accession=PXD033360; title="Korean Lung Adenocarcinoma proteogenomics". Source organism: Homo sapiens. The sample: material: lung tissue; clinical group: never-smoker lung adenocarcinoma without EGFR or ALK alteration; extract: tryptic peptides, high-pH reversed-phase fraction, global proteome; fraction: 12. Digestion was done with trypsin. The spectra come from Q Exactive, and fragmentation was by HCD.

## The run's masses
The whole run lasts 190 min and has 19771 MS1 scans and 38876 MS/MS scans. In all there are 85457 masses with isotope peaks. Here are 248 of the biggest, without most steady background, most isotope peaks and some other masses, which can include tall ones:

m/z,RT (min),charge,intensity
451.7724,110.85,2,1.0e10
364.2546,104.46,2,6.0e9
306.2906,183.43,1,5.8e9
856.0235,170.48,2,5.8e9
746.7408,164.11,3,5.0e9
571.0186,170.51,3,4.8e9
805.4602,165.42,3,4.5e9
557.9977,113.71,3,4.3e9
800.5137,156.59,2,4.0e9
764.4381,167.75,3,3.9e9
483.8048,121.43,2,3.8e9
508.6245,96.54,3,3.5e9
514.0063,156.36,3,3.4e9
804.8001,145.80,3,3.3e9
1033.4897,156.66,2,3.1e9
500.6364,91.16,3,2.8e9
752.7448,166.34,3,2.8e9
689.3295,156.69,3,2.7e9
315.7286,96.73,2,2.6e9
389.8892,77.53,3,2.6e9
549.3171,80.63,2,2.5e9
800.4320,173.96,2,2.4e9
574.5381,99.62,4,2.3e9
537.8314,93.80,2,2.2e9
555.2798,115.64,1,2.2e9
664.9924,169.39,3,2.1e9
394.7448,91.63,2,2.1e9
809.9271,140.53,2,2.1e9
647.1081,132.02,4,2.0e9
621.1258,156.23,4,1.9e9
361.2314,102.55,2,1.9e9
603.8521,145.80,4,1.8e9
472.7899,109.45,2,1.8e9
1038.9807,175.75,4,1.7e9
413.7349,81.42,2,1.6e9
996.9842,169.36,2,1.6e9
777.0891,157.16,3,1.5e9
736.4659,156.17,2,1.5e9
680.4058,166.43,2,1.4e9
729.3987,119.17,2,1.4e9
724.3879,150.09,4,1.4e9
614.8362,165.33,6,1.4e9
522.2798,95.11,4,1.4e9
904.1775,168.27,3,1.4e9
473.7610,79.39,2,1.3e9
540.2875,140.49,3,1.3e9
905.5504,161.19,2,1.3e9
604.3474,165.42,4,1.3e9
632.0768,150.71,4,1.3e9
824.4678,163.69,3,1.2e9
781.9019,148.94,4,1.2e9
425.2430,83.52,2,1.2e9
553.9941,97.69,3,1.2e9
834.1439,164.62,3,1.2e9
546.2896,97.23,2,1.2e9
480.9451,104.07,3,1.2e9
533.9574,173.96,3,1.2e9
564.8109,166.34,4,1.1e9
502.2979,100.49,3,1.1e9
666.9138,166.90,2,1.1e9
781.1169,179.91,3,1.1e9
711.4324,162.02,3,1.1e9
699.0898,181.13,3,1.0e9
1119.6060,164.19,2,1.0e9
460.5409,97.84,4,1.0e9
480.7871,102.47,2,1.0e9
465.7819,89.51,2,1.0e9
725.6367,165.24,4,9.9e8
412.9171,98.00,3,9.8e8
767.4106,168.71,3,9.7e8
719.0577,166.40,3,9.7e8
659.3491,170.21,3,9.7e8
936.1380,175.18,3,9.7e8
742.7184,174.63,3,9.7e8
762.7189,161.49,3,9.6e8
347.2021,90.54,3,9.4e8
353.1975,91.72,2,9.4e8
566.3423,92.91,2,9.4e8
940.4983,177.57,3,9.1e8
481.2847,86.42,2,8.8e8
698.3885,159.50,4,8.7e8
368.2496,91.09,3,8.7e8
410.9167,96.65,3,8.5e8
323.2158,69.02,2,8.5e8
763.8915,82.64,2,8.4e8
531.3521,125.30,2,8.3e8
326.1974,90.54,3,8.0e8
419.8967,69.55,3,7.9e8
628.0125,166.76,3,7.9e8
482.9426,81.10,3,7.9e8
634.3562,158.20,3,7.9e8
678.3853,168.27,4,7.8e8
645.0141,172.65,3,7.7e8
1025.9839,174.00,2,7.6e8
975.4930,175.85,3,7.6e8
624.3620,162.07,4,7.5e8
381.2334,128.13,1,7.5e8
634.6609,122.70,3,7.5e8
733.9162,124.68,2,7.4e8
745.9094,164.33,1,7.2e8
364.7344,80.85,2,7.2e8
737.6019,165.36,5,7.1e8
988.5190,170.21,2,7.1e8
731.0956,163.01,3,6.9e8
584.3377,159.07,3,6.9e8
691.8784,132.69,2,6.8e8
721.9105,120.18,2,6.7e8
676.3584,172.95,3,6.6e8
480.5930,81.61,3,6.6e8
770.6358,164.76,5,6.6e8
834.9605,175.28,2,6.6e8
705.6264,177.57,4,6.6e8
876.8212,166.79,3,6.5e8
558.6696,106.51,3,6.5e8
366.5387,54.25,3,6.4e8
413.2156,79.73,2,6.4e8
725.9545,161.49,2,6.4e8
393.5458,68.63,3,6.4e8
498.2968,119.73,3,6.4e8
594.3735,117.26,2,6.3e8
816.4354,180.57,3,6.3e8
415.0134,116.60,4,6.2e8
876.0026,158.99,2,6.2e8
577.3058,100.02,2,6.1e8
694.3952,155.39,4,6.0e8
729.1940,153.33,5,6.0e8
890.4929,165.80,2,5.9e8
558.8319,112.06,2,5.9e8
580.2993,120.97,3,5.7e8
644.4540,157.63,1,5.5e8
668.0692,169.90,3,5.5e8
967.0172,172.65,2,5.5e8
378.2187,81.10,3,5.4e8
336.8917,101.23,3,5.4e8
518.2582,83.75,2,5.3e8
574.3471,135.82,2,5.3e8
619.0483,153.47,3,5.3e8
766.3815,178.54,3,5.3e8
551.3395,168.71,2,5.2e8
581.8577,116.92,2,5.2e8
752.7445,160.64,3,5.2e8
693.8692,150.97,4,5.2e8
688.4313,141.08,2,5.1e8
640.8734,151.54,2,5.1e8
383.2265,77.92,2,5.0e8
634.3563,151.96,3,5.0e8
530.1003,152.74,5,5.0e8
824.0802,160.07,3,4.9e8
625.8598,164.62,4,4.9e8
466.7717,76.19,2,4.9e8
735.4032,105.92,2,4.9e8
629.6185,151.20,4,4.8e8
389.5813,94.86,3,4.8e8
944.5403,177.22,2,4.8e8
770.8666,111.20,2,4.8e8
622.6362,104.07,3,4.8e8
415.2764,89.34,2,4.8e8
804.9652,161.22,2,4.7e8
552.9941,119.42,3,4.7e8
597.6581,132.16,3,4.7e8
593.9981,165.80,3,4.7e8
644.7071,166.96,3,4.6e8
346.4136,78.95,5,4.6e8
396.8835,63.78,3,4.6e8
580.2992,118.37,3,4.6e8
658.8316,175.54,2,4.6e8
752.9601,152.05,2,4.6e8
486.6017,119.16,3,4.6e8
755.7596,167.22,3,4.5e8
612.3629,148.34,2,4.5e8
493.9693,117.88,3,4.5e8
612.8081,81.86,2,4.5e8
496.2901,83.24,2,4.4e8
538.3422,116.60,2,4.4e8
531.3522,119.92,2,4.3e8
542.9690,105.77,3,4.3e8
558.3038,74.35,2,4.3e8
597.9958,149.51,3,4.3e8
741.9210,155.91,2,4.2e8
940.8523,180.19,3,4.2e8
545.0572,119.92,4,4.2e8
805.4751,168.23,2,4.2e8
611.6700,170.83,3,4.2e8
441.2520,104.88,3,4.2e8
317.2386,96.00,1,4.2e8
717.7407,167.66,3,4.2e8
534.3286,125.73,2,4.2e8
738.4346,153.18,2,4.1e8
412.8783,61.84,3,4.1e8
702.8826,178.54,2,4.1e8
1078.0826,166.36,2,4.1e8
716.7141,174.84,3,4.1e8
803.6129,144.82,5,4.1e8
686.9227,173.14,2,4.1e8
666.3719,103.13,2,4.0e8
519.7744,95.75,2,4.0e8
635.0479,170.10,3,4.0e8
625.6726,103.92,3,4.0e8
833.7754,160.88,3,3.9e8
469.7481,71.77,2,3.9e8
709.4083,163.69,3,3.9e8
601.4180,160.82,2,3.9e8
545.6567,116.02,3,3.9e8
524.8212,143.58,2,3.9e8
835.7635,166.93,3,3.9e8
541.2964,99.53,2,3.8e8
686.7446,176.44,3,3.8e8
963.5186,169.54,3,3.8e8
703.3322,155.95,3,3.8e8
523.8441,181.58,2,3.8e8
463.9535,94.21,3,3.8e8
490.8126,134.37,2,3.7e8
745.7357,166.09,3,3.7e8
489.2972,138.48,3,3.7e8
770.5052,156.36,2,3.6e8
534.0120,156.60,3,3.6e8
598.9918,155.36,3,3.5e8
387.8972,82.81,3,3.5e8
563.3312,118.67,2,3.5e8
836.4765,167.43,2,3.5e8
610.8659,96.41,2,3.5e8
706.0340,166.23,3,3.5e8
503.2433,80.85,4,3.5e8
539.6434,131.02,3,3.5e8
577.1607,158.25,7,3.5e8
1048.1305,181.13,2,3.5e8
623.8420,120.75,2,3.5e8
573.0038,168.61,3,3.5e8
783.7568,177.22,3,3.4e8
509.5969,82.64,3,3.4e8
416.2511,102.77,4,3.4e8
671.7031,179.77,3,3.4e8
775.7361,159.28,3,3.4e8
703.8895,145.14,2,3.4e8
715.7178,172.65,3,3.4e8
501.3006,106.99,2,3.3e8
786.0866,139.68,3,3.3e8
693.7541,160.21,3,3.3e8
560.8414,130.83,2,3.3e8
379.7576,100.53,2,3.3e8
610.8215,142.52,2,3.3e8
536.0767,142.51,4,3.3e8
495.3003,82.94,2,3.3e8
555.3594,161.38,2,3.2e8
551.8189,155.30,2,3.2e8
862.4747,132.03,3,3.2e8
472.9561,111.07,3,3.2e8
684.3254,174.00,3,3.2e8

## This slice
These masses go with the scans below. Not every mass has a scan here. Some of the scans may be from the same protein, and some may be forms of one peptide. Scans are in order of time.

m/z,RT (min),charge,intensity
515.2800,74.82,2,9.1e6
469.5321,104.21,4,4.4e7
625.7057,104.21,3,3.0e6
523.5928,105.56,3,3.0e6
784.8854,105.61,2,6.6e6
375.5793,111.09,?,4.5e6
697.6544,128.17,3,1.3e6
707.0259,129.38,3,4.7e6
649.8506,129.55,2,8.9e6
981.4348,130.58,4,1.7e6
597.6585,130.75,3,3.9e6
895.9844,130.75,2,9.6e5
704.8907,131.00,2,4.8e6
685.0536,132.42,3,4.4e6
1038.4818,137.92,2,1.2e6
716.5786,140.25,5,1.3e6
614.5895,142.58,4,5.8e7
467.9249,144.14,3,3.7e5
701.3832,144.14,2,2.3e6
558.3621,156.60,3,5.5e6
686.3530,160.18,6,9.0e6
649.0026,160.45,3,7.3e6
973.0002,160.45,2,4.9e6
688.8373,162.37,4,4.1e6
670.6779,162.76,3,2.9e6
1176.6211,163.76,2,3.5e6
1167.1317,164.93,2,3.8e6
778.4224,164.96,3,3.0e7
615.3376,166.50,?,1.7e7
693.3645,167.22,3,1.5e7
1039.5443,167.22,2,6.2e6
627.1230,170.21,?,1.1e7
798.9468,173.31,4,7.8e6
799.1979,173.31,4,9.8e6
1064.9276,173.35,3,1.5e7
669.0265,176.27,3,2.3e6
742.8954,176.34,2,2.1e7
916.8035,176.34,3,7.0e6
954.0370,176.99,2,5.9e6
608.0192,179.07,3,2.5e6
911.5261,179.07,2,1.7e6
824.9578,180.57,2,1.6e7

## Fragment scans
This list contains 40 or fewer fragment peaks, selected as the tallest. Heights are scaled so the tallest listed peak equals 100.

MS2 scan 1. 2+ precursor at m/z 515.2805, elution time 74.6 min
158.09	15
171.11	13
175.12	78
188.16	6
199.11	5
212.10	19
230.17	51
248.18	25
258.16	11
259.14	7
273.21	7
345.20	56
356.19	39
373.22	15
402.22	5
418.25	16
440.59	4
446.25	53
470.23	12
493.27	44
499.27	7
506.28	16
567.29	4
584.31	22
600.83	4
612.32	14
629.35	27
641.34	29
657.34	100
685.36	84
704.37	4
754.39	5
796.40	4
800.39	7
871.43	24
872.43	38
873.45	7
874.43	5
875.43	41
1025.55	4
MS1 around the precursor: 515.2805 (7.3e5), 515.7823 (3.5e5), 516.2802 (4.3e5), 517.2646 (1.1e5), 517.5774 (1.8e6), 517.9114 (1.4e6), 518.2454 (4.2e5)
Best hit: [+229.1629]-DTPNPTR
Reliability: very high
Source protein: Antileukoproteinase (SLPI, P03973) (or a close relative)
Fragment annotation:
158.09,y1-NH3
171.11,int(TP-CO)
175.12,y1
199.11,int(TP)
212.10,int(PN)
230.17,whole tag
258.16,y2-H2O
259.14,y2-NH3
345.20,b1
356.19,y3-NH3
373.22,y3
418.25,a2
446.25,b2
470.23,y4-NH3
506.28,p-H2O 2+
567.29,y5-NH3
584.31,y5
629.35,a4
657.34,b4
685.36,y6
754.39,b5

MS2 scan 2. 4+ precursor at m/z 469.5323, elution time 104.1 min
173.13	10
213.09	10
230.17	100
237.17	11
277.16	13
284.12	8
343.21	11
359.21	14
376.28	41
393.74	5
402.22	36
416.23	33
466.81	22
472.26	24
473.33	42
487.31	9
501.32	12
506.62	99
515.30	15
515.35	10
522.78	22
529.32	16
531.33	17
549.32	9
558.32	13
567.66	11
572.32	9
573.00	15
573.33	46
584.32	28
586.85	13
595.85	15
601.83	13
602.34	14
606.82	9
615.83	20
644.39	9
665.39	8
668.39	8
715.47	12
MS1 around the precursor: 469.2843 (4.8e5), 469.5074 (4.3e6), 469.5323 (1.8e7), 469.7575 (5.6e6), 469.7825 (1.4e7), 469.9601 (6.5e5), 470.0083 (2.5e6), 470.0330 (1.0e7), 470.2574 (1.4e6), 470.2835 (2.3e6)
Best hit: [+229.1629]-EGIREETVSLRK[+229.1629]
Reliability: very high
Source protein: Proteasome subunit beta type-1 (PSMB1, P20618)
Fragment annotation:
230.17,whole tag
343.21,b4 2+
359.21,b1
376.28,y1
416.23,b2
466.81,y6 2+
472.26,b6 2+
501.32,a3
515.35,y2-NH3
522.78,b7 2+
529.32,b3
531.33,y7 2+
572.32,b8 2+
586.85,y8-H2O 2+
595.85,y8 2+
606.82,b9-H2O 2+
615.83,b9 2+
665.39,y9-NH3 2+
668.39,b4-NH3
715.47,y4-NH3

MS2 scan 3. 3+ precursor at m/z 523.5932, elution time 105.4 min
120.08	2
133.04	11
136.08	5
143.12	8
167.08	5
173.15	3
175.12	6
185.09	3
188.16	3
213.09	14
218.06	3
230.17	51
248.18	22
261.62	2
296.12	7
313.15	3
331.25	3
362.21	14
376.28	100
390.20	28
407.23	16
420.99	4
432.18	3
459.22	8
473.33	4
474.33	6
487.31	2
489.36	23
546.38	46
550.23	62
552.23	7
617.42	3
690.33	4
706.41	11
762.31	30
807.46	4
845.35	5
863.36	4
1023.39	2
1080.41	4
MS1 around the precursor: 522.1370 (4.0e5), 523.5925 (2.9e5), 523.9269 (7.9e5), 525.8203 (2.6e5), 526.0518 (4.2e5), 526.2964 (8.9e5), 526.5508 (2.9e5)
Best hit: [+229.1629]-C[+57.0215]C[+57.0215]PDTC[+57.0215]GIK[+229.1629]
Reliability: very high
Source protein: Antileukoproteinase (SLPI, P03973)
Fragment annotation:
133.04,imm(C(cam))
185.09,int(PD-CO)
213.09,int(PD)
218.06,int(C[+57.0215]G)
230.17,whole tag
362.21,a1
376.28,y1
390.20,b1
489.36,y2
546.38,y3
550.23,b2
706.41,y4
762.31,b4
807.46,y5
845.35,b5-H2O
863.36,b5
1023.39,b6
1080.41,b7

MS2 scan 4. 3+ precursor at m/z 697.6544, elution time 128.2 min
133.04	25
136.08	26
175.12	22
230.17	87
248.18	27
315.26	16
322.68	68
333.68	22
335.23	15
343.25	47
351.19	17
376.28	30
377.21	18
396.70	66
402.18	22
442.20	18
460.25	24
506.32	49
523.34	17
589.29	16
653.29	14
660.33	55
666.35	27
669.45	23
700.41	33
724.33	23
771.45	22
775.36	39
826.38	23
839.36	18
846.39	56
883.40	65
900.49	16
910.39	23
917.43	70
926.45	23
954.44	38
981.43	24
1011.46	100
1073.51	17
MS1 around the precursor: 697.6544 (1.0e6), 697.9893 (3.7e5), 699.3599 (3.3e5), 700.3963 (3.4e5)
Best hit: [+229.1629]-IYC[+57.0215]C[+57.0215]GAGVAADAEM[+15.9949]TTR
Reliability: very high
Source protein: Proteasome subunit beta type-10 (PSMB10, P40306)
Fragment annotation:
133.04,imm(C(cam))
136.08,imm(Y)
175.12,y1
230.17,whole tag
315.26,a1
343.25,b1
377.21,y3
460.25,y4-CH4SO
506.32,b2
589.29,y5-CH4SO
653.29,y5
660.33,y6-CH4SO
666.35,b3
724.33,y6
775.36,y7-CH4SO
826.38,b4
839.36,y7
846.39,y8-CH4SO
883.40,b5
910.39,y8
917.43,y9-CH4SO
926.45,a6
954.44,b6
981.43,y9
1011.46,b7

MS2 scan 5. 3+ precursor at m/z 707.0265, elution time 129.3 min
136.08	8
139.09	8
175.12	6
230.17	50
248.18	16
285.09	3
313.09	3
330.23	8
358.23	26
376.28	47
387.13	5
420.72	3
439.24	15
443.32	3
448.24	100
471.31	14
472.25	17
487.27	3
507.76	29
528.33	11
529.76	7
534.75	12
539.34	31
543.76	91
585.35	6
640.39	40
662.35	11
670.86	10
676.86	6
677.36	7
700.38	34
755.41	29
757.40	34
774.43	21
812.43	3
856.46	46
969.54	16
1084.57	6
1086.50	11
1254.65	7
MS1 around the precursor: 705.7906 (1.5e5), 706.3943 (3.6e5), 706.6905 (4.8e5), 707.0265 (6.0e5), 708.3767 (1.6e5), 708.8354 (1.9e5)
Best hit: [+229.1629]-QIGGDGM[+15.9949]MDITDTYK[+229.1629]
Reliability: low
Not ruled out: [+229.1629]-QIGGDGMM[+15.9949]DITDTYK[+229.1629] [low]
Source protein: Coagulation factor XIII A chain (F13A1, P00488)
Fragment annotation under the best match:
136.08,imm(Y)
230.17,whole tag
330.23,a1
358.23,b1
376.28,y1
443.32,a2
471.31,b2
528.33,b3
539.34,y2
585.35,b4
640.39,y3
700.38,b5
755.41,y4
757.40,b6
856.46,y5
969.54,y6
1084.57,y7
1086.50,b9-CH4SO

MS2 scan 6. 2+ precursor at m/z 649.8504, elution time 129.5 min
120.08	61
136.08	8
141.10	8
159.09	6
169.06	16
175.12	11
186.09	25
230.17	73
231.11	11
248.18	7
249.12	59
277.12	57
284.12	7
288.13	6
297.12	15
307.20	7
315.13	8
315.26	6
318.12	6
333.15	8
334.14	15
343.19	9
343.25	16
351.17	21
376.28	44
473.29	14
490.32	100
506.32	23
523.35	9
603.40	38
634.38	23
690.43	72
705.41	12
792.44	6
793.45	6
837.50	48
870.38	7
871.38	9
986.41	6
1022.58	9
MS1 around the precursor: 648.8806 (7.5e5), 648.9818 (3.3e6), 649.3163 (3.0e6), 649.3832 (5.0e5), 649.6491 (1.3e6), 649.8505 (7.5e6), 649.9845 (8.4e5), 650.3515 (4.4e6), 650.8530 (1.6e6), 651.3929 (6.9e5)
Best hit: FEGQFSINK[+229.1629]
Reliability: very high
Source protein: Endoplasmic reticulum-Golgi intermediate compartment protein 1 (ERGIC1, Q969X5)
Fragment annotation:
120.08,imm(F)
186.09,int(GQ)
230.17,whole tag
249.12,a2
277.12,b2
297.12,int(EGQ-H2O)
315.13,int(EGQ)
333.15,int(GQF)
334.14,b3
376.28,y1
473.29,y2-NH3
490.32,y2
603.40,y3
690.43,y4
837.50,y5
1022.58,y7

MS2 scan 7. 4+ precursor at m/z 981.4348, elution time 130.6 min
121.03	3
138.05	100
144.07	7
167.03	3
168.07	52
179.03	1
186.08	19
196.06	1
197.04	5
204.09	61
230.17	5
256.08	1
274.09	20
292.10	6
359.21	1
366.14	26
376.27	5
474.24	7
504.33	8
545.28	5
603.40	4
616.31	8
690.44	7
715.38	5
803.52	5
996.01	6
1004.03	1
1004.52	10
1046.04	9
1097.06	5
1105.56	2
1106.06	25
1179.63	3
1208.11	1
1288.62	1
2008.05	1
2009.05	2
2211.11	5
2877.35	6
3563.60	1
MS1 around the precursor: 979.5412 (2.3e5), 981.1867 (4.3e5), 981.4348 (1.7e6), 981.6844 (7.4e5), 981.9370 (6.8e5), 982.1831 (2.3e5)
Best hit: [+229.1629]-EDAAVN[+1913.6770]C[+57.0215]TDISVQK[+229.1629] as its M+1 isotope
Reliability: high
Source protein: Scavenger receptor cysteine-rich type 1 protein M130 (CD163, Q86VB7)
Fragment annotation:
138.05,HexNAc fragment oxonium
144.07,HexNAc fragment oxonium
168.07,HexNAc-2H2O oxonium
186.08,HexNAc-H2O oxonium
204.09,HexNAc oxonium
230.17,whole tag
274.09,NeuAc-H2O oxonium
292.10,NeuAc oxonium
359.21,b1
366.14,HexHexNAc oxonium
376.27,y1
474.24,b2
504.33,y2
545.28,b3
603.40,y3
616.31,b4
690.44,y4
715.38,b5
803.52,y5
1004.52,Y0 2+
1106.06,Y1 2+
1179.63,y8
1288.62,Y3 2+
2008.05,Y0
2009.05,Y0 isotope
2211.11,Y1

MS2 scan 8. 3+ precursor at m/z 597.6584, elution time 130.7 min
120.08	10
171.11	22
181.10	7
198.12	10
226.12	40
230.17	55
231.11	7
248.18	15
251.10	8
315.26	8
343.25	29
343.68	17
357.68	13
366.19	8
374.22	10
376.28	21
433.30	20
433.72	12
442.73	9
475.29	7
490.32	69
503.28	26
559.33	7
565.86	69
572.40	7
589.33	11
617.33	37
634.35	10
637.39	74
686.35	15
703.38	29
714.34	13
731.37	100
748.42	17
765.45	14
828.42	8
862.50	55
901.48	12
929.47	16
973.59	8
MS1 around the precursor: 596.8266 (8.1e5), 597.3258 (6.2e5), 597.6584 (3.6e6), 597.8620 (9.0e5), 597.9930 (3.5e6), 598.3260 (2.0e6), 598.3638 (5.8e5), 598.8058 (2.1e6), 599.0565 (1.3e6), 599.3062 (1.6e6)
Best hit: [+229.1629]-LC[+57.0215]NNPTPQFGGK[+229.1629]
Reliability: very high
Source protein: Thrombospondin-1 (THBS1, P07996)
Fragment annotation:
120.08,imm(F)
198.12,int(PQ-CO)
226.12,int(PQ)
230.17,whole tag
315.26,a1
343.25,b1
376.28,y1
433.30,y2
475.29,a2
490.32,y3
503.28,b2
589.33,a3
617.33,b3
637.39,y4
703.38,a4
714.34,b4-NH3
731.37,b4
748.42,y5-NH3
765.45,y5
828.42,b5
862.50,y6
901.48,a6
929.47,b6

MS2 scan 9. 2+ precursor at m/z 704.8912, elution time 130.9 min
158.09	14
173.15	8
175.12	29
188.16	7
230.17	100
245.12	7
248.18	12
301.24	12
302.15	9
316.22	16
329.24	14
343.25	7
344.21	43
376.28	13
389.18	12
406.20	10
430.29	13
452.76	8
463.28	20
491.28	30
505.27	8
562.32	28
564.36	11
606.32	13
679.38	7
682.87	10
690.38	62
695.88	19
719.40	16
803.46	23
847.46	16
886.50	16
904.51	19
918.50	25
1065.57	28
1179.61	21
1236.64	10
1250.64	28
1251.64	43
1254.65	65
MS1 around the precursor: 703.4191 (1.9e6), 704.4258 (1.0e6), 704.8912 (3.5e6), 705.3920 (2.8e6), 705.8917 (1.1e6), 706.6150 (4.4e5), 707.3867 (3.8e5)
Best hit: [+229.1629]-NFAQLTVSGSR
Reliability: very high
Source protein: Replication factor C subunit 4 (RFC4, P35249)
Fragment annotation:
158.09,y1-NH3
175.12,y1
230.17,whole tag
245.12,y2-NH3
302.15,y3-NH3
316.22,a1
344.21,b1
389.18,y4-NH3
406.20,y4
463.28,a2
491.28,b2
505.27,y5
562.32,b3
606.32,y6
690.38,b4
695.88,p-H2O 2+
719.40,y7
803.46,b5
847.46,y8
886.50,b6-H2O
904.51,b6
918.50,y9
1065.57,y10

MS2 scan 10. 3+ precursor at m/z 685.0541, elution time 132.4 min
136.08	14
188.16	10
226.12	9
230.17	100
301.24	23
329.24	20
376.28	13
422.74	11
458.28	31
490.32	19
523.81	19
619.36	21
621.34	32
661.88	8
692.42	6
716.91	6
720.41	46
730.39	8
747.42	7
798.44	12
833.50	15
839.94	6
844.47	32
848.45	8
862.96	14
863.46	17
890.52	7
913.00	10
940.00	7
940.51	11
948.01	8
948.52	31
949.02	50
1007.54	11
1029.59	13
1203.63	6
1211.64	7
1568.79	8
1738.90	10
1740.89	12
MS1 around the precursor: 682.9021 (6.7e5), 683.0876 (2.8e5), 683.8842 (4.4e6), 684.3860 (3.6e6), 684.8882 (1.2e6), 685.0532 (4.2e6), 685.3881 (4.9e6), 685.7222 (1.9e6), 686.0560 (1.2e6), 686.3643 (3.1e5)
Best hit: [+229.1629]-VEYVIGRYPQENK[+229.1629]
Reliability: very high
Source protein: Coagulation factor XIII A chain (F13A1, P00488)
Fragment annotation:
136.08,imm(Y)
226.12,int(PQ)
230.17,whole tag
301.24,a1
329.24,b1
376.28,y1
422.74,y5 2+
458.28,b2
490.32,y2
523.81,b7 2+
619.36,y3
621.34,b3
692.42,a4
716.91,y10 2+
720.41,b4
730.39,y4-NH3
747.42,y4
798.44,y11 2+
833.50,b5
844.47,y5
862.96,y12 2+
863.46,y12 2+ isotope
890.52,b6
1007.54,y6
1029.59,b7-NH3
1203.63,y8-NH3

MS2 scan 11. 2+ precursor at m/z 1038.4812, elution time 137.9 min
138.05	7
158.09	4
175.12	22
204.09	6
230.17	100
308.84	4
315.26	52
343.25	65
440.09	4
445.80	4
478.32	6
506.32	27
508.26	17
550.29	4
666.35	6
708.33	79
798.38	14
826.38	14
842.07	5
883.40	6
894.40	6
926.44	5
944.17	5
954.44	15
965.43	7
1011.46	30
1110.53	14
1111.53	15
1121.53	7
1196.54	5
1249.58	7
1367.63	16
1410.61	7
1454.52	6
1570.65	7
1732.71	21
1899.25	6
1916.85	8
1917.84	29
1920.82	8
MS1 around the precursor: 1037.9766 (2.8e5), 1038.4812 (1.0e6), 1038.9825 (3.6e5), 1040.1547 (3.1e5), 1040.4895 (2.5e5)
Best hit: [+229.1629]-IYC[+57.0215]C[+57.0215]GAGVAADAEMTTR as its M+1 isotope
Reliability: very high
Source protein: Proteasome subunit beta type-10 (PSMB10, P40306)
Fragment annotation:
158.09,y1-NH3
175.12,y1
230.17,whole tag
315.26,a1
343.25,b1
478.32,a2
506.32,b2
508.26,y4
666.35,b3
708.33,y6
798.38,a4
826.38,b4
883.40,b5
894.40,y8
926.44,a6
954.44,b6
965.43,y9
1011.46,b7
1110.53,b8
1111.53,b8 isotope
1121.53,y11
1249.58,y13
1367.63,b11
1732.71,y16

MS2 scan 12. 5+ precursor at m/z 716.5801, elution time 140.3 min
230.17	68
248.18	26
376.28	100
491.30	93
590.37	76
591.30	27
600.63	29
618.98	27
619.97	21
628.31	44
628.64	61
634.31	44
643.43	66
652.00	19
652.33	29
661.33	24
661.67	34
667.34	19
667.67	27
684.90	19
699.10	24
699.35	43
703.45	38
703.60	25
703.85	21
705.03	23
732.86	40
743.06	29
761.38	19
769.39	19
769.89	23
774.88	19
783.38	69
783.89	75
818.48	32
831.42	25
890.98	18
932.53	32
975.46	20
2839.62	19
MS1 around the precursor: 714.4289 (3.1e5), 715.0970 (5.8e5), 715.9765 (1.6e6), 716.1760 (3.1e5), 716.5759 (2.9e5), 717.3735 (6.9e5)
Best hit: [+229.1629]-LQESPEDM[+15.9949]PAGQTPHTVILFAHNDLVDK[+229.1629] as its M+2 isotope
Reliability: low
Source protein: DNA replication licensing factor MCM4 (MCM4, P33991), if the peptide is right
Fragment annotation:
230.17,whole tag
376.28,y1
491.30,y2
590.37,y3
703.45,y4
818.48,y5
932.53,y6

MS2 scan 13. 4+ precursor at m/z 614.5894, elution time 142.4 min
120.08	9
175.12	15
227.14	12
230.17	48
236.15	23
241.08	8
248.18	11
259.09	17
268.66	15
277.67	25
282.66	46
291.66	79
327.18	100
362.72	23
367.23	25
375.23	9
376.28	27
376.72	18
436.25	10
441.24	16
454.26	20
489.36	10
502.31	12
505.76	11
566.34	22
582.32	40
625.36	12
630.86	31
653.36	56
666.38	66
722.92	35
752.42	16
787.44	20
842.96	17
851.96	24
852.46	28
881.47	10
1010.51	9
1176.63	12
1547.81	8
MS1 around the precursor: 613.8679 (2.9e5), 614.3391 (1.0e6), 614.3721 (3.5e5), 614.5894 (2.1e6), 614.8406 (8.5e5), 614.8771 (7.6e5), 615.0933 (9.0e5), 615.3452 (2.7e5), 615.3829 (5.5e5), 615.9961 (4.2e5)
Best hit: none found

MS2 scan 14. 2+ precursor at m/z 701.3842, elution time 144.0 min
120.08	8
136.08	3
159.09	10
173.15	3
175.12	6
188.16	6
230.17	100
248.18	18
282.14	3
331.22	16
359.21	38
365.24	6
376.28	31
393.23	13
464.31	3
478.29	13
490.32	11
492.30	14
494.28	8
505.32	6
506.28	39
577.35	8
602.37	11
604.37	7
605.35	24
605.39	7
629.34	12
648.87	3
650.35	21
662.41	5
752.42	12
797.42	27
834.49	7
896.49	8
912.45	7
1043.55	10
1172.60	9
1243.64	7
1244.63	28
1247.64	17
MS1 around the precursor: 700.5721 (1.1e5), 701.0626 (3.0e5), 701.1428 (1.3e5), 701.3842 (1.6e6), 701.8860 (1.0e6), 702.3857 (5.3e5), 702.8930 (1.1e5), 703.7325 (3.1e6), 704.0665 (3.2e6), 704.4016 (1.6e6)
Best hit: [+229.1629]-EFVFC[+57.0215]NK[+229.1629]
Reliability: very high
Source protein: Large ribosomal subunit protein bL35m (MRPL35, Q9NZE8)
Fragment annotation:
120.08,imm(F)
230.17,whole tag
331.22,a1
359.21,b1
376.28,y1
478.29,a2
490.32,y2
506.28,b2
577.35,a3
605.35,b3
650.35,y3
752.42,b4
797.42,y4
896.49,y5
912.45,b5
1043.55,y6

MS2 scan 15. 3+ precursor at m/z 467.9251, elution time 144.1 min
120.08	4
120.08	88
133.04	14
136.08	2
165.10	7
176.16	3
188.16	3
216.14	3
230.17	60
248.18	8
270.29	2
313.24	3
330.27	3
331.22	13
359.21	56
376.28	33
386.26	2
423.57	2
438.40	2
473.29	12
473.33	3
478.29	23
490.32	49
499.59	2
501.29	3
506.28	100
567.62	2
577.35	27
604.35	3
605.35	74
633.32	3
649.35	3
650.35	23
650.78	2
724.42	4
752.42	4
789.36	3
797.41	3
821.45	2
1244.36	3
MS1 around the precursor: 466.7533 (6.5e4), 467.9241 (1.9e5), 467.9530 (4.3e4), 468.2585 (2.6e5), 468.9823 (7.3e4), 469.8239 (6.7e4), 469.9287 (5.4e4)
The same neutral mass as scan 14, at another charge and at about the same time. Shared peaks include that scan's b1, b2, b3, b4, y1, y2, y3 and y4.
Best hit: [+229.1629]-EFVFC[+57.0215]NK[+229.1629]
Reliability: very high
Source protein: Large ribosomal subunit protein bL35m (MRPL35, Q9NZE8)
Fragment annotation:
120.08,imm(F)
133.04,imm(C(cam))
230.17,whole tag
331.22,a1
359.21,b1
376.28,y1
473.29,y2-NH3
478.29,a2
490.32,y2
506.28,b2
577.35,a3
605.35,b3
633.32,y3-NH3
650.35,y3
724.42,a4
752.42,b4
797.41,y4

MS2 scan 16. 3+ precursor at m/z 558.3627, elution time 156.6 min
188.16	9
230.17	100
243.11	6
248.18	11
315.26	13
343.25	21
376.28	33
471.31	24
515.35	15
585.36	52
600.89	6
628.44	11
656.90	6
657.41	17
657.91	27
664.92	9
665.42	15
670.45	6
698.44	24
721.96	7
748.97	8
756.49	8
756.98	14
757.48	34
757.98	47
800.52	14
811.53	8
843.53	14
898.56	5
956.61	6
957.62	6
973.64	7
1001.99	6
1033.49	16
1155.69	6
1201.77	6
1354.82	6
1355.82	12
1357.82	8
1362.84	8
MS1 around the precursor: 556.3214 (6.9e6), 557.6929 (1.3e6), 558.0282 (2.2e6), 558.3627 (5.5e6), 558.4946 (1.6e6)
Best hit: [+229.1629]-LQNILSQLRK[+229.1629] as its M+2 isotope
Reliability: very high
Source protein: Chromodomain-helicase-DNA-binding protein 1-like (CHD1L, Q86WJ1)
Fragment annotation:
230.17,whole tag
315.26,a1
343.25,b1
376.28,y1
471.31,b2
515.35,y2-NH3
585.36,b3
600.89,y8 2+
628.44,y3-NH3
664.92,y9 2+
665.42,y9 2+ isotope
670.45,a4
698.44,b4
756.49,y4-NH3
811.53,b5
843.53,y5-NH3
898.56,b6
956.61,y6-NH3
957.62,y6-NH3 isotope
973.64,y6

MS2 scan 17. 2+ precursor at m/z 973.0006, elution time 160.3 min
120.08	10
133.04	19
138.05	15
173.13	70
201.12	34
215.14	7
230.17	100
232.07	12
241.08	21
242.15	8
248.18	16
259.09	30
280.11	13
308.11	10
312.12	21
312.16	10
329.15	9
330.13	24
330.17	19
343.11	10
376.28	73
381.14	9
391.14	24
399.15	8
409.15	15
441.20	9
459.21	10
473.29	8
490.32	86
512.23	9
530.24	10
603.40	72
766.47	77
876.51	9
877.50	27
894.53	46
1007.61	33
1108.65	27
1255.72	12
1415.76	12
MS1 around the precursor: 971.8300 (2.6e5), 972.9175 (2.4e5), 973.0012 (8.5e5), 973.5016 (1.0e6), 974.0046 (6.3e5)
Best hit: SIEEAC[+57.0215]FTLQYLNK[+229.1629]
Reliability: very high
Source protein: Microtubule-associated protein 1B (MAP1B, P46821)
Fragment annotation:
120.08,imm(F)
133.04,imm(C(cam))
173.13,a2
201.12,b2
215.14,int(TL)
230.17,whole tag
232.07,int(AC[+57.0215])
241.08,int(EE-H2O)
242.15,int(LQ)
259.09,int(EE)
280.11,int(C[+57.0215]F-CO)
308.11,int(C[+57.0215]F)
312.12,int(EEA-H2O)
312.16,b3-H2O
330.13,int(EEA)
330.17,b3
376.28,y1
391.14,int(C[+57.0215]FT-H2O)
409.15,int(C[+57.0215]FT)
441.20,b4-H2O
459.21,b4
473.29,y2-NH3
490.32,y2
512.23,b5-H2O
530.24,b5
603.40,y3
766.47,y4
877.50,y5-NH3
894.53,y5
1007.61,y6
1108.65,y7
1255.72,y8
1415.76,y9

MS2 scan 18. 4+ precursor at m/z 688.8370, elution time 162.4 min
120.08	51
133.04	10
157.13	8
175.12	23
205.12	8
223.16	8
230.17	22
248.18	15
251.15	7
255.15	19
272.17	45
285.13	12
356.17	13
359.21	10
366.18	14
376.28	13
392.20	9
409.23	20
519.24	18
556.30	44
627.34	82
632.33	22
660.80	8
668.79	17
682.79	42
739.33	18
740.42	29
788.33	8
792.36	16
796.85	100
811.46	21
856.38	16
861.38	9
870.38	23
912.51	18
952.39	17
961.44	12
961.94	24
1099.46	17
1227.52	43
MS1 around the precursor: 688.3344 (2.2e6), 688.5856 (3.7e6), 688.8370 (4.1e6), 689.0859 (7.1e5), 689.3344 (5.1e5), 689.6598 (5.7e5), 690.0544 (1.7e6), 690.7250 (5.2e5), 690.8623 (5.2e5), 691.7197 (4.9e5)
Best hit: [+229.1629]-EC[+57.0215]LC[+57.0215]C[+57.0215]FQHIDFVTAIAFHPR as its M+2 isotope
Reliability: very high
Source protein: WD repeat-containing protein 44 (WDR44, Q5JSH3)
Fragment annotation:
120.08,imm(F)
133.04,imm(C(cam))
175.12,y1
205.12,y3 2+
223.16,int(HI-CO)
230.17,whole tag
251.15,int(HI)
255.15,y2-NH3
272.17,y2
285.13,int(FH)
356.17,int(AFH)
359.21,b1
366.18,int(HID)
392.20,y3-NH3
409.23,y3
519.24,b2
556.30,y4
627.34,y5
632.33,b3
682.79,b8 2+
739.33,b9 2+
740.42,y6
788.33,b10-NH3 2+
792.36,b4
796.85,b10 2+
811.46,y7
861.38,b11-H2O 2+
870.38,b11 2+
912.51,y8
952.39,b5
961.44,b13-H2O 2+
961.94,b13-H2O 2+ isotope
1099.46,b6
1227.52,b7

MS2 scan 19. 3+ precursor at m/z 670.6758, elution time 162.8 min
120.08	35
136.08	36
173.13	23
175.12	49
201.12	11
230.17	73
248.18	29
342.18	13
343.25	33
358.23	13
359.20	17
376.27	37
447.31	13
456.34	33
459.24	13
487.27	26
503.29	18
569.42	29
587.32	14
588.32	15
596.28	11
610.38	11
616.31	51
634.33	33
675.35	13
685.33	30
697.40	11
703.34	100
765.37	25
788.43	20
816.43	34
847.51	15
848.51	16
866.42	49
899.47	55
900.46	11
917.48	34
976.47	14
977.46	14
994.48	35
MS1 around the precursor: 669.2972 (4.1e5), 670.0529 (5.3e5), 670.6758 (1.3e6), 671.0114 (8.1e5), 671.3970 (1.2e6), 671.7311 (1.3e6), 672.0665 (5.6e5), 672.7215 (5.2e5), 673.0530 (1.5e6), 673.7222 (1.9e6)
Best hit: [+229.1629]-QEESITVQTMMNTLR
Reliability: very high
Source protein: Secernin-1 (SCRN1, Q12765)
Fragment annotation:
173.13,int(SI-CO)
175.12,y1
201.12,int(SI)
230.17,whole tag
358.23,b1
487.27,b2
503.29,y4
588.32,a3
616.31,b3
634.33,y5
675.35,a4
685.33,b4-H2O
703.34,b4
765.37,y6
788.43,a5
816.43,b5
866.42,y7
899.47,b6-H2O
900.46,b6-NH3
917.48,b6
976.47,y8-H2O
977.46,y8-NH3
994.48,y8

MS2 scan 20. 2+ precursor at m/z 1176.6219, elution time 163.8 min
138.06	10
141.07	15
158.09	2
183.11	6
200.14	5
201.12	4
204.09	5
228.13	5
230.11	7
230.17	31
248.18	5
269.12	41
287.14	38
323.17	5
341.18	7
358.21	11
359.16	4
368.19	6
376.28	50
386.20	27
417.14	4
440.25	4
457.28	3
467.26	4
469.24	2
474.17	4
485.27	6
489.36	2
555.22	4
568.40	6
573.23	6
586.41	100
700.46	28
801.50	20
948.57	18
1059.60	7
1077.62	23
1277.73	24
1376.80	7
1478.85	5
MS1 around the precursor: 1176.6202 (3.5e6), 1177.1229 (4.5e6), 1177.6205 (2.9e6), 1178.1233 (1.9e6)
Best hit: GTQVVGSDMTVTVEFTNPLK[+229.1629]
Reliability: very high
Source protein: Coagulation factor XIII A chain (F13A1, P00488)
Fragment annotation:
141.07,b2-H2O
183.11,int(TV-H2O)
200.14,int(QV-CO)
201.12,int(TV)
228.13,int(QV)
230.11,int(TQ)
230.17,whole tag
269.12,b3-H2O
287.14,b3
358.21,a4
359.16,int(VGSD)
368.19,b4-H2O
376.28,y1
386.20,b4
457.28,a5
467.26,b5-H2O
485.27,b5
489.36,y2
568.40,y3-H2O
586.41,y3
700.46,y4
801.50,y5
948.57,y6
1059.60,y7-H2O
1077.62,y7
1277.73,y9
1376.80,y10

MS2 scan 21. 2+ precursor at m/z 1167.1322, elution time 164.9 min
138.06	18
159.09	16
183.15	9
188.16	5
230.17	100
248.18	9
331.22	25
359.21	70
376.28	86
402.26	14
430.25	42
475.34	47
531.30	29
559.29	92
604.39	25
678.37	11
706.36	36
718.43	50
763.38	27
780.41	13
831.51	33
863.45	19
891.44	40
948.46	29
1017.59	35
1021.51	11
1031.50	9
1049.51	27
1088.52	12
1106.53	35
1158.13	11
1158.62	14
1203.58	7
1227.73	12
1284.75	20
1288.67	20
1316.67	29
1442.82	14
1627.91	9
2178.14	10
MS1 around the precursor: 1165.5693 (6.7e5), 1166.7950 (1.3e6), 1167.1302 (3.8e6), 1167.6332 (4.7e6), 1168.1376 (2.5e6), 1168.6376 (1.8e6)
Best hit: [+229.1629]-EAEFGQGTGPIWLNEVK[+229.1629]
Reliability: very high
Source protein: Scavenger receptor cysteine-rich type 1 protein M130 (CD163, Q86VB7)
Fragment annotation:
159.09,imm(W)
230.17,whole tag
331.22,a1
359.21,b1
376.28,y1
402.26,a2
430.25,b2
475.34,y2
531.30,a3
559.29,b3
604.39,y3
678.37,a4
706.36,b4
718.43,y4
763.38,b5
831.51,y5
863.45,a6
891.44,b6
948.46,b7
1017.59,y6
1021.51,a8
1031.50,b8-H2O
1049.51,b8
1088.52,b9-H2O
1106.53,b9
1158.13,p-H2O 2+
1158.62,p-NH3 2+
1203.58,b10
1227.73,y8
1284.75,y9
1288.67,a11
1316.67,b11
1442.82,y11
1627.91,y13

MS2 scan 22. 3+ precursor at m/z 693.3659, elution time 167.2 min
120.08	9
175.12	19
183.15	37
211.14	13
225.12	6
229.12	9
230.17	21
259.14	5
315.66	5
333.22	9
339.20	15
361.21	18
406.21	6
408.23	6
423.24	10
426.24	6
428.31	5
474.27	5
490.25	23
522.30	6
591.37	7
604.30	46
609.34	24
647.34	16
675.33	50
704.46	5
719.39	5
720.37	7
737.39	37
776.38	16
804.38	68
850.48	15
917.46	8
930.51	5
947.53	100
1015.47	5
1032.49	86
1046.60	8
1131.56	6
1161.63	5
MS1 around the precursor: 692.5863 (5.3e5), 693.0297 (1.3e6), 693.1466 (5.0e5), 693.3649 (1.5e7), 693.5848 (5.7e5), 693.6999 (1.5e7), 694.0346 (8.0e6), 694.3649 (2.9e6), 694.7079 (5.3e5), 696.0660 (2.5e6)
Best hit: [+229.1629]-MENAELDVPIQSVFTR
Reliability: very high
Source protein: Thrombospondin-1 (THBS1, P07996)
Fragment annotation:
120.08,imm(F)
175.12,y1
183.15,int(PI-CO)
211.14,int(PI)
229.12,int(LD)
230.17,whole tag
259.14,y2-NH3
333.22,a1
339.20,int(PIQ)
361.21,b1
406.21,y3-NH3
423.24,y3
426.24,int(PIQS)
474.27,y8 2+
490.25,b2
522.30,y4
604.30,b3
609.34,y5
647.34,a4
675.33,b4
719.39,y6-H2O
720.37,y6-NH3
737.39,y6
776.38,a5
804.38,b5
850.48,y7
917.46,b6
930.51,y8-NH3
947.53,y8
1015.47,b7-NH3
1032.49,b7
1046.60,y9
1131.56,b8
1161.63,y10

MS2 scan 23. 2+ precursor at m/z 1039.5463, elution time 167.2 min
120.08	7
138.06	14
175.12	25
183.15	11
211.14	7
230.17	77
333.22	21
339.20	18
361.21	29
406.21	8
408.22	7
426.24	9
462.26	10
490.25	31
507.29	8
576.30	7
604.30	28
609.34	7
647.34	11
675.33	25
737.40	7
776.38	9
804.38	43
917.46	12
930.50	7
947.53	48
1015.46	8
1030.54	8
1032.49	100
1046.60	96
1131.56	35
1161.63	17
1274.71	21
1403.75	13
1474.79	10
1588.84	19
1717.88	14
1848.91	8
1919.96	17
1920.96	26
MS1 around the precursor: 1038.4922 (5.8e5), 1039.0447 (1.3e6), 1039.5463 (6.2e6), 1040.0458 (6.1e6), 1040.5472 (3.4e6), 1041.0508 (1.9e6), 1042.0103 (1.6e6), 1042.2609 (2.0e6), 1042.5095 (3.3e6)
Same neutral mass as scan 22, in a different charge state and at about the same time. Shared peaks include scan 22's b7, b8, y1, y5, y6, y8, y9 and y10.
Best hit: [+229.1629]-MENAELDVPIQSVFTR
Reliability: very high
Source protein: Thrombospondin-1 (THBS1, P07996)
Fragment annotation:
120.08,imm(F)
175.12,y1
183.15,int(PI-CO)
211.14,int(PI)
230.17,whole tag
333.22,a1
339.20,int(PIQ)
361.21,b1
406.21,y3-NH3
426.24,int(PIQS)
462.26,a2
490.25,b2
576.30,a3
604.30,b3
609.34,y5
647.34,a4
675.33,b4
737.40,y6
776.38,a5
804.38,b5
917.46,b6
930.50,y8-NH3
947.53,y8
1015.46,b7-NH3
1030.54,p-H2O 2+
1032.49,b7
1046.60,y9
1131.56,b8
1161.63,y10
1274.71,y11
1403.75,y12
1474.79,y13
1588.84,y14
1717.88,y15

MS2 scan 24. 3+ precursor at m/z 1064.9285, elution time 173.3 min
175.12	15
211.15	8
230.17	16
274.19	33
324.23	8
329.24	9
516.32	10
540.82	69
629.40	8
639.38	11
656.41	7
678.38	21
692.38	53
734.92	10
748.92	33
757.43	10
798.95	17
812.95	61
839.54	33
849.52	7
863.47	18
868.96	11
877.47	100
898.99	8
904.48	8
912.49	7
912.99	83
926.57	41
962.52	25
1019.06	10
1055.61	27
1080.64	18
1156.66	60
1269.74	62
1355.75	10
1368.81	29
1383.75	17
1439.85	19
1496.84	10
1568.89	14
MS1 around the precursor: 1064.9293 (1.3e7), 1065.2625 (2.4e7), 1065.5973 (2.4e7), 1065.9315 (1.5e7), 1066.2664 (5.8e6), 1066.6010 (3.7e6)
Best hit: [+229.1629]-VNGRPLVDSSELQEAVLTESPLLLEVR
Reliability: very high
Source protein: Serine protease HTRA3 (HTRA3, P83110)
Fragment annotation:
175.12,y1
211.15,int(PL)
230.17,whole tag
274.19,y2
324.23,int(PLL)
329.24,b1
516.32,y4
540.82,b8 2+
629.40,y5
639.38,b4-NH3
656.41,b4
692.38,b11 2+
748.92,b12 2+
812.95,b13 2+
839.54,y7
849.52,b6-NH3
868.96,b14-NH3 2+
877.47,b14 2+
904.48,b15-NH3 2+
912.99,b15 2+
926.57,y8
962.52,b16 2+
1019.06,b17 2+
1055.61,y9
1080.64,b8
1156.66,y10
1269.74,y11
1355.75,a11
1368.81,y12
1383.75,b11
1439.85,y13
1496.84,b12
1568.89,y14

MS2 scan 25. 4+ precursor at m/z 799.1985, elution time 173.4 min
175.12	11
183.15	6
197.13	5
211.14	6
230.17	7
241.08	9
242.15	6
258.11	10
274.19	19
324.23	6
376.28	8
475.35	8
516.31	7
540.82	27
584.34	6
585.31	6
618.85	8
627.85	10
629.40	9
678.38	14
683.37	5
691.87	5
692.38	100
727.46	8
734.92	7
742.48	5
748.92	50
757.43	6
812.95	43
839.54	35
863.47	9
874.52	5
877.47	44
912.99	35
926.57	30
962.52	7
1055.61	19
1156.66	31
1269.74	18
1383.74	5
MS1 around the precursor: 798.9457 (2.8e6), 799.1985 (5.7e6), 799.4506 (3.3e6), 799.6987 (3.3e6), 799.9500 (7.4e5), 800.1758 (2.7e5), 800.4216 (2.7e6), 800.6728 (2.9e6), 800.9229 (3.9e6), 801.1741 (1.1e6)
Best hit: [+229.1629]-VNGRPLVDSSELQEAVLTESPLLLEVR as its M+1 isotope
Reliability: very high
Source protein: Serine protease HTRA3 (HTRA3, P83110)
Fragment annotation:
175.12,y1
183.15,int(PL-CO)
211.14,int(PL)
230.17,whole tag
242.15,int(LQ)
258.11,int(QE)
274.19,y2
324.23,int(PLL)
516.31,y4
540.82,b8 2+
584.34,b9 2+
618.85,b10-H2O 2+
627.85,b10 2+
629.40,y5
683.37,b11-H2O 2+
692.38,b11 2+
742.48,y6
748.92,b12 2+
812.95,b13 2+
839.54,y7
877.47,b14 2+
912.99,b15 2+
926.57,y8
962.52,b16 2+
1055.61,y9
1156.66,y10
1269.74,y11
1383.74,b11

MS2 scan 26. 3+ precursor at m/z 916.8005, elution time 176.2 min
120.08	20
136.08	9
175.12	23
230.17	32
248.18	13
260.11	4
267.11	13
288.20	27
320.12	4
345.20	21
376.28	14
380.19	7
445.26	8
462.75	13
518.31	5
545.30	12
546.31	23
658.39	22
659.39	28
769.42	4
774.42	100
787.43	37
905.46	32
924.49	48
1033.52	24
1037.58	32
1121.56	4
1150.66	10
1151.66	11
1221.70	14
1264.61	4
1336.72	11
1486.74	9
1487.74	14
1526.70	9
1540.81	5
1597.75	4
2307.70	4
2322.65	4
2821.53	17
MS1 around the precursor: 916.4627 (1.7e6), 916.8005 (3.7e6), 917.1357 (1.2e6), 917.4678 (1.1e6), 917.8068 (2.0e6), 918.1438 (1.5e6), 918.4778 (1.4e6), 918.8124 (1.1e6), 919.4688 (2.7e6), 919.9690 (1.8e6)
Best hit: [+229.1629]-TNTLDMQSSGFDALLHEIQEIR as its M+1 isotope
Reliability: very high
Source protein: Transmembrane and coiled-coil domains protein 1 (TMCC1, O94876)
Fragment annotation:
120.08,imm(F)
175.12,y1
230.17,whole tag
260.11,int(MQ)
267.11,int(HE)
288.20,y2
320.12,int(GFD)
380.19,int(LHE)
445.26,b2
462.75,y7 2+
518.31,a3
545.30,y4
546.31,b3
658.39,y5
659.39,b4
769.42,y6-H2O
774.42,b5
787.43,y6
905.46,b6
924.49,y7
1033.52,b7
1037.58,y8
1150.66,y9
1151.66,y9 isotope
1221.70,y10
1264.61,b10
1336.72,y11
1526.70,b12
1540.81,y13
1597.75,b13

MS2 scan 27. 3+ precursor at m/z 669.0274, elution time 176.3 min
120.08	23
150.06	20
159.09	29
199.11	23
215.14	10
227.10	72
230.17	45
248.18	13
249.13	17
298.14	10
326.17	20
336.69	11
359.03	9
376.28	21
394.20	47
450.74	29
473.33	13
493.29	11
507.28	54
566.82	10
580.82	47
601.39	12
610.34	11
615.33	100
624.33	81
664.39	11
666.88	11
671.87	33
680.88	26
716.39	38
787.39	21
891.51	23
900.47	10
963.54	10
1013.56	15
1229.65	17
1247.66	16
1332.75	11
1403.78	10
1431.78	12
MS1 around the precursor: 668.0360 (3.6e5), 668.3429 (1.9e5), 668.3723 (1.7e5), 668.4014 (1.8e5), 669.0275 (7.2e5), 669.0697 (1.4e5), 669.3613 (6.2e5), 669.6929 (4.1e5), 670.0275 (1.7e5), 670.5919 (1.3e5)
Best hit: [+229.1629]-RGNDDLLFSIAPEVVM
Reliability: very high
Source protein: Serine protease HTRA3 (HTRA3, P83110)
Fragment annotation:
120.08,imm(F)
150.06,y1
199.11,int(PE-CO)
227.10,int(PE)
230.17,whole tag
249.13,y2
298.14,int(APE)
326.17,int(PEV)
336.69,b4 2+
394.20,b5 2+
450.74,b6 2+
507.28,b7 2+
580.82,b8 2+
615.33,b9-H2O 2+
624.33,b9 2+
671.87,b10-H2O 2+
680.88,b10 2+
716.39,b11 2+
787.39,b5
900.47,b6
1013.56,b7
1229.65,b9-H2O
1247.66,b9
1403.78,a11
1431.78,b11

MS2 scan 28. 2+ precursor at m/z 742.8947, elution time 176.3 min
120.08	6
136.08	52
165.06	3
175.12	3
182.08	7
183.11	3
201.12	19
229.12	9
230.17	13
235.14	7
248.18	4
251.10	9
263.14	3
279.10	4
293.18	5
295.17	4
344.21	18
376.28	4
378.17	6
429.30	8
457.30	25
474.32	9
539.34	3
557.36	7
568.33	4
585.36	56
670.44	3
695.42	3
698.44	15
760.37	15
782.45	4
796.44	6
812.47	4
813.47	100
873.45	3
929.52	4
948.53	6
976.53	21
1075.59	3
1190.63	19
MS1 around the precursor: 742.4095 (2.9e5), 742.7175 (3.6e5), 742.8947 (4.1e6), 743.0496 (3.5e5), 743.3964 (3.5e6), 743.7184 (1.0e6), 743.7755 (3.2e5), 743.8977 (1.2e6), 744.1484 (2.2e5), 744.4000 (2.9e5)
Best hit: [+229.1629]-NLQLDYVDLY
Reliability: very high
Source protein: Aldo-keto reductase family 1 member C1 (AKR1C1, Q04828) (or a close relative)
Fragment annotation:
136.08,imm(Y)
182.08,y1
201.12,int(LD-CO)
229.12,int(LD)
230.17,whole tag
235.14,int(YV-CO)
251.10,int(DY-CO)
263.14,int(YV)
279.10,int(DY)
295.17,y2
344.21,b1
378.17,int(DYV)
429.30,a2
457.30,b2
557.36,a3
568.33,b3-NH3
585.36,b3
670.44,a4
698.44,b4
796.44,b5-NH3
813.47,b5
948.53,a6
976.53,b6
1075.59,b7
1190.63,b8

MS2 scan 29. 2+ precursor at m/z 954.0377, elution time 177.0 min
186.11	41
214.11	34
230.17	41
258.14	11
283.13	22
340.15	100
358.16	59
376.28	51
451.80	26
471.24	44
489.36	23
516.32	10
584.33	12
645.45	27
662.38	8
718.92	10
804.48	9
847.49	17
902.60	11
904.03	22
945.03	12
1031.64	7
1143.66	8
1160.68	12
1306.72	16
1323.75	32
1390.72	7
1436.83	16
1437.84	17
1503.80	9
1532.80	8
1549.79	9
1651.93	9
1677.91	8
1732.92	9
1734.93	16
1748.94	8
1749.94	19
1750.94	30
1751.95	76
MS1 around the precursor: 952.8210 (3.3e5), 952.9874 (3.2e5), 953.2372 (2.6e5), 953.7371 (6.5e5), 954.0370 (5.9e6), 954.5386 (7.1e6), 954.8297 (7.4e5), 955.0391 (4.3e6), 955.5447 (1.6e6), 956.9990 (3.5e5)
Best hit: not identified

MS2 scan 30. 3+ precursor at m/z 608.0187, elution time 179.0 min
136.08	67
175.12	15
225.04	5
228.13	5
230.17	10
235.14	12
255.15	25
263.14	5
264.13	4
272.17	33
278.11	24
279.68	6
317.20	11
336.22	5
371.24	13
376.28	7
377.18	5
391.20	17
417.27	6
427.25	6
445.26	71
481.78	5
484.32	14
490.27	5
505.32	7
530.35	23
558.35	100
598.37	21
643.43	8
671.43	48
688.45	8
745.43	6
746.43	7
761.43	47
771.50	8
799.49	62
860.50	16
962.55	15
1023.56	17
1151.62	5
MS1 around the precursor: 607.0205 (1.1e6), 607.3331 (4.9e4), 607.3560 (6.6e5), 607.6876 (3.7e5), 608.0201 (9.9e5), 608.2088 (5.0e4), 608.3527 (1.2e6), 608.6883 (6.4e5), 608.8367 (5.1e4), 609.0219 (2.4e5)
Best hit: [+229.1629]-SQLLQYVYNLVPR
Reliability: very high
Source protein: DNA replication licensing factor MCM4 (MCM4, P33991)
Fragment annotation:
136.08,imm(Y)
175.12,y1
228.13,int(NL)
230.17,whole tag
235.14,int(YV-CO)
255.15,y2-NH3
263.14,int(YV)
272.17,y2
278.11,int(YN)
317.20,b1
371.24,y3
377.18,int(VYN)
391.20,int(QYV)
417.27,a2
427.25,b2-H2O
445.26,b2
484.32,y4
490.27,int(VYNL)
530.35,a3
558.35,b3
598.37,y5
643.43,a4
671.43,b4
761.43,y6
771.50,a5
799.49,b5
860.50,y7
962.55,b6
1023.56,y8
1151.62,y9

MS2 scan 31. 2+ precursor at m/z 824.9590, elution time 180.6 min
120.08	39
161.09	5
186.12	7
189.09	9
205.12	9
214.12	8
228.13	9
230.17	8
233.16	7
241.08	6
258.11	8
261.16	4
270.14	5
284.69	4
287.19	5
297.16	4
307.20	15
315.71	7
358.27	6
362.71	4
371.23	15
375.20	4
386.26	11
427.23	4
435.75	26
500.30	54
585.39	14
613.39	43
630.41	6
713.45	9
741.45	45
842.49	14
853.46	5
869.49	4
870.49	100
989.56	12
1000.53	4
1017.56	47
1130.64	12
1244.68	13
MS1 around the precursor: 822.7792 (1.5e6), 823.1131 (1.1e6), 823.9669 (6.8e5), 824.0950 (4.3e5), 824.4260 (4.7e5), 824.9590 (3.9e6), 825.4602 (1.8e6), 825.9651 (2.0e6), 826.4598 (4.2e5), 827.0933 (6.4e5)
Best hit: [+229.1629]-GVNLQEFLNVTSV
Reliability: very high
Source protein: Coagulation factor XIII A chain (F13A1, P00488)
Fragment annotation:
120.08,imm(F)
161.09,int(TS-CO)
186.12,int(VN-CO)
189.09,int(TS)
205.12,y2
214.12,int(VN)
228.13,int(NL)
230.17,whole tag
233.16,int(FL-CO)
258.11,int(QE)
261.16,int(FL)
287.19,b1
358.27,a2
375.20,int(FLN)
386.26,b2
500.30,b3
585.39,a4
613.39,b4
713.45,a5
741.45,b5
842.49,a6
853.46,b6-NH3
870.49,b6
989.56,a7
1000.53,b7-NH3
1017.56,b7
1130.64,b8
1244.68,b9

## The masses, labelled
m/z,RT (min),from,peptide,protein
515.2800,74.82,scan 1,[+229.1629]-DTPNPTR,SLPI (or a close relative)
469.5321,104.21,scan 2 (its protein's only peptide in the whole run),[+229.1629]-EGIREETVSLRK[+229.1629],PSMB1 (rests on one peptide)
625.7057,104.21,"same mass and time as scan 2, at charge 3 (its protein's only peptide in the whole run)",[+229.1629]-EGIREETVSLRK[+229.1629],PSMB1 (rests on one peptide)
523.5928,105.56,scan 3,[+229.1629]-C[+57.0215]C[+57.0215]PDTC[+57.0215]GIK[+229.1629],SLPI
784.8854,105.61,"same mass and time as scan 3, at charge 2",[+229.1629]-C[+57.0215]C[+57.0215]PDTC[+57.0215]GIK[+229.1629],SLPI
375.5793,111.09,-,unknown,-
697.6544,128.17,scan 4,[+229.1629]-IYC[+57.0215]C[+57.0215]GAGVAADAEM[+15.9949]TTR,PSMB10
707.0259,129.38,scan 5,[+229.1629]-QIGGDGM[+15.9949]MDITDTYK[+229.1629] (site uncertain),F13A1
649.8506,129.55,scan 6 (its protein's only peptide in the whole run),FEGQFSINK[+229.1629],ERGIC1 (rests on one peptide)
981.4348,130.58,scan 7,[+229.1629]-EDAAVN[+1913.6770]C[+57.0215]TDISVQK[+229.1629] as its M+1 isotope,CD163
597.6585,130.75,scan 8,[+229.1629]-LC[+57.0215]NNPTPQFGGK[+229.1629],THBS1
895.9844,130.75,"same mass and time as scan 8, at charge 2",[+229.1629]-LC[+57.0215]NNPTPQFGGK[+229.1629],THBS1
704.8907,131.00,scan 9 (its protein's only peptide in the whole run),[+229.1629]-NFAQLTVSGSR,RFC4 (rests on one peptide)
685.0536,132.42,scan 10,[+229.1629]-VEYVIGRYPQENK[+229.1629],F13A1
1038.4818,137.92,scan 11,[+229.1629]-IYC[+57.0215]C[+57.0215]GAGVAADAEMTTR as its M+1 isotope,PSMB10
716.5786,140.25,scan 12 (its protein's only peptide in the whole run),[+229.1629]-LQESPEDM[+15.9949]PAGQTPHTVILFAHNDLVDK[+229.1629] as its M+2 isotope (only a guess),"MCM4, if the peptide is right (rests on one peptide)"
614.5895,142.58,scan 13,unknown,-
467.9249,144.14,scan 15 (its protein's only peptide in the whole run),[+229.1629]-EFVFC[+57.0215]NK[+229.1629],MRPL35 (rests on one peptide)
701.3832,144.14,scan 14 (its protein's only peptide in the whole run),[+229.1629]-EFVFC[+57.0215]NK[+229.1629],MRPL35 (rests on one peptide)
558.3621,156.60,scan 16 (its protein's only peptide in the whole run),[+229.1629]-LQNILSQLRK[+229.1629] as its M+2 isotope,CHD1L (rests on one peptide)
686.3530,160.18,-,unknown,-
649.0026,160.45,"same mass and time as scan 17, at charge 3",SIEEAC[+57.0215]FTLQYLNK[+229.1629],MAP1B
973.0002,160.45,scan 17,SIEEAC[+57.0215]FTLQYLNK[+229.1629],MAP1B
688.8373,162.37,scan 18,[+229.1629]-EC[+57.0215]LC[+57.0215]C[+57.0215]FQHIDFVTAIAFHPR as its M+2 isotope,WDR44
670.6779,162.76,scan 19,[+229.1629]-QEESITVQTMMNTLR,SCRN1
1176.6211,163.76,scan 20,GTQVVGSDMTVTVEFTNPLK[+229.1629],F13A1
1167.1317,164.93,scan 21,[+229.1629]-EAEFGQGTGPIWLNEVK[+229.1629],CD163
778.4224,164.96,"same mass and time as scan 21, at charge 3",[+229.1629]-EAEFGQGTGPIWLNEVK[+229.1629],CD163
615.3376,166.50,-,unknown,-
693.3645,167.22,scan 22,[+229.1629]-MENAELDVPIQSVFTR,THBS1
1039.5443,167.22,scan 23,[+229.1629]-MENAELDVPIQSVFTR,THBS1
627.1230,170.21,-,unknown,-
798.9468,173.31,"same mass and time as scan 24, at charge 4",[+229.1629]-VNGRPLVDSSELQEAVLTESPLLLEVR,HTRA3
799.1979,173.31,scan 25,[+229.1629]-VNGRPLVDSSELQEAVLTESPLLLEVR as its M+1 isotope,HTRA3
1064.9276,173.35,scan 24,[+229.1629]-VNGRPLVDSSELQEAVLTESPLLLEVR,HTRA3
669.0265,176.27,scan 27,[+229.1629]-RGNDDLLFSIAPEVVM,HTRA3
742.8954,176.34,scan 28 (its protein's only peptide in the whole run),[+229.1629]-NLQLDYVDLY,AKR1C1 (or a close relative) (rests on one peptide)
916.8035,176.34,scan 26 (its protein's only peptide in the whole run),[+229.1629]-TNTLDMQSSGFDALLHEIQEIR as its M+1 isotope,TMCC1 (rests on one peptide)
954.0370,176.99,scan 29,unknown,-
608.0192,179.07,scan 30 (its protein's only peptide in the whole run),[+229.1629]-SQLLQYVYNLVPR,MCM4 (rests on one peptide)
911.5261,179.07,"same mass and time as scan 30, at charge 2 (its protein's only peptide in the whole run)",[+229.1629]-SQLLQYVYNLVPR,MCM4 (rests on one peptide)
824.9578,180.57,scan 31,[+229.1629]-GVNLQEFLNVTSV,F13A1

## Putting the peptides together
- Scans 1 and 3: 2 peptides of Antileukoproteinase (SLPI, P03973). These scans cover residues 63-71 and 77-83 of its 132 residues. 1 of the peptides could also come from a close relative.
- Scans 5, 10, 20 and 31: 4 peptides of Coagulation factor XIII A chain (F13A1, P00488). These scans cover residues 39-51, 102-114, 469-483 and 639-658 of its 732 residues.
- Scans 7 and 21: 2 peptides of Scavenger receptor cysteine-rich type 1 protein M130 (CD163, Q86VB7). These scans cover residues 981-997 and 1022-1035 of its 1156 residues.
- Scans 8, 22 and 23: 2 peptides of Thrombospondin-1 (THBS1, P07996). These scans cover residues 174-189 and 518-529 of its 1170 residues.
- Scans 24, 25 and 27: 2 peptides of Serine protease HTRA3 (HTRA3, P83110). These scans cover residues 411-453 of its 453 residues.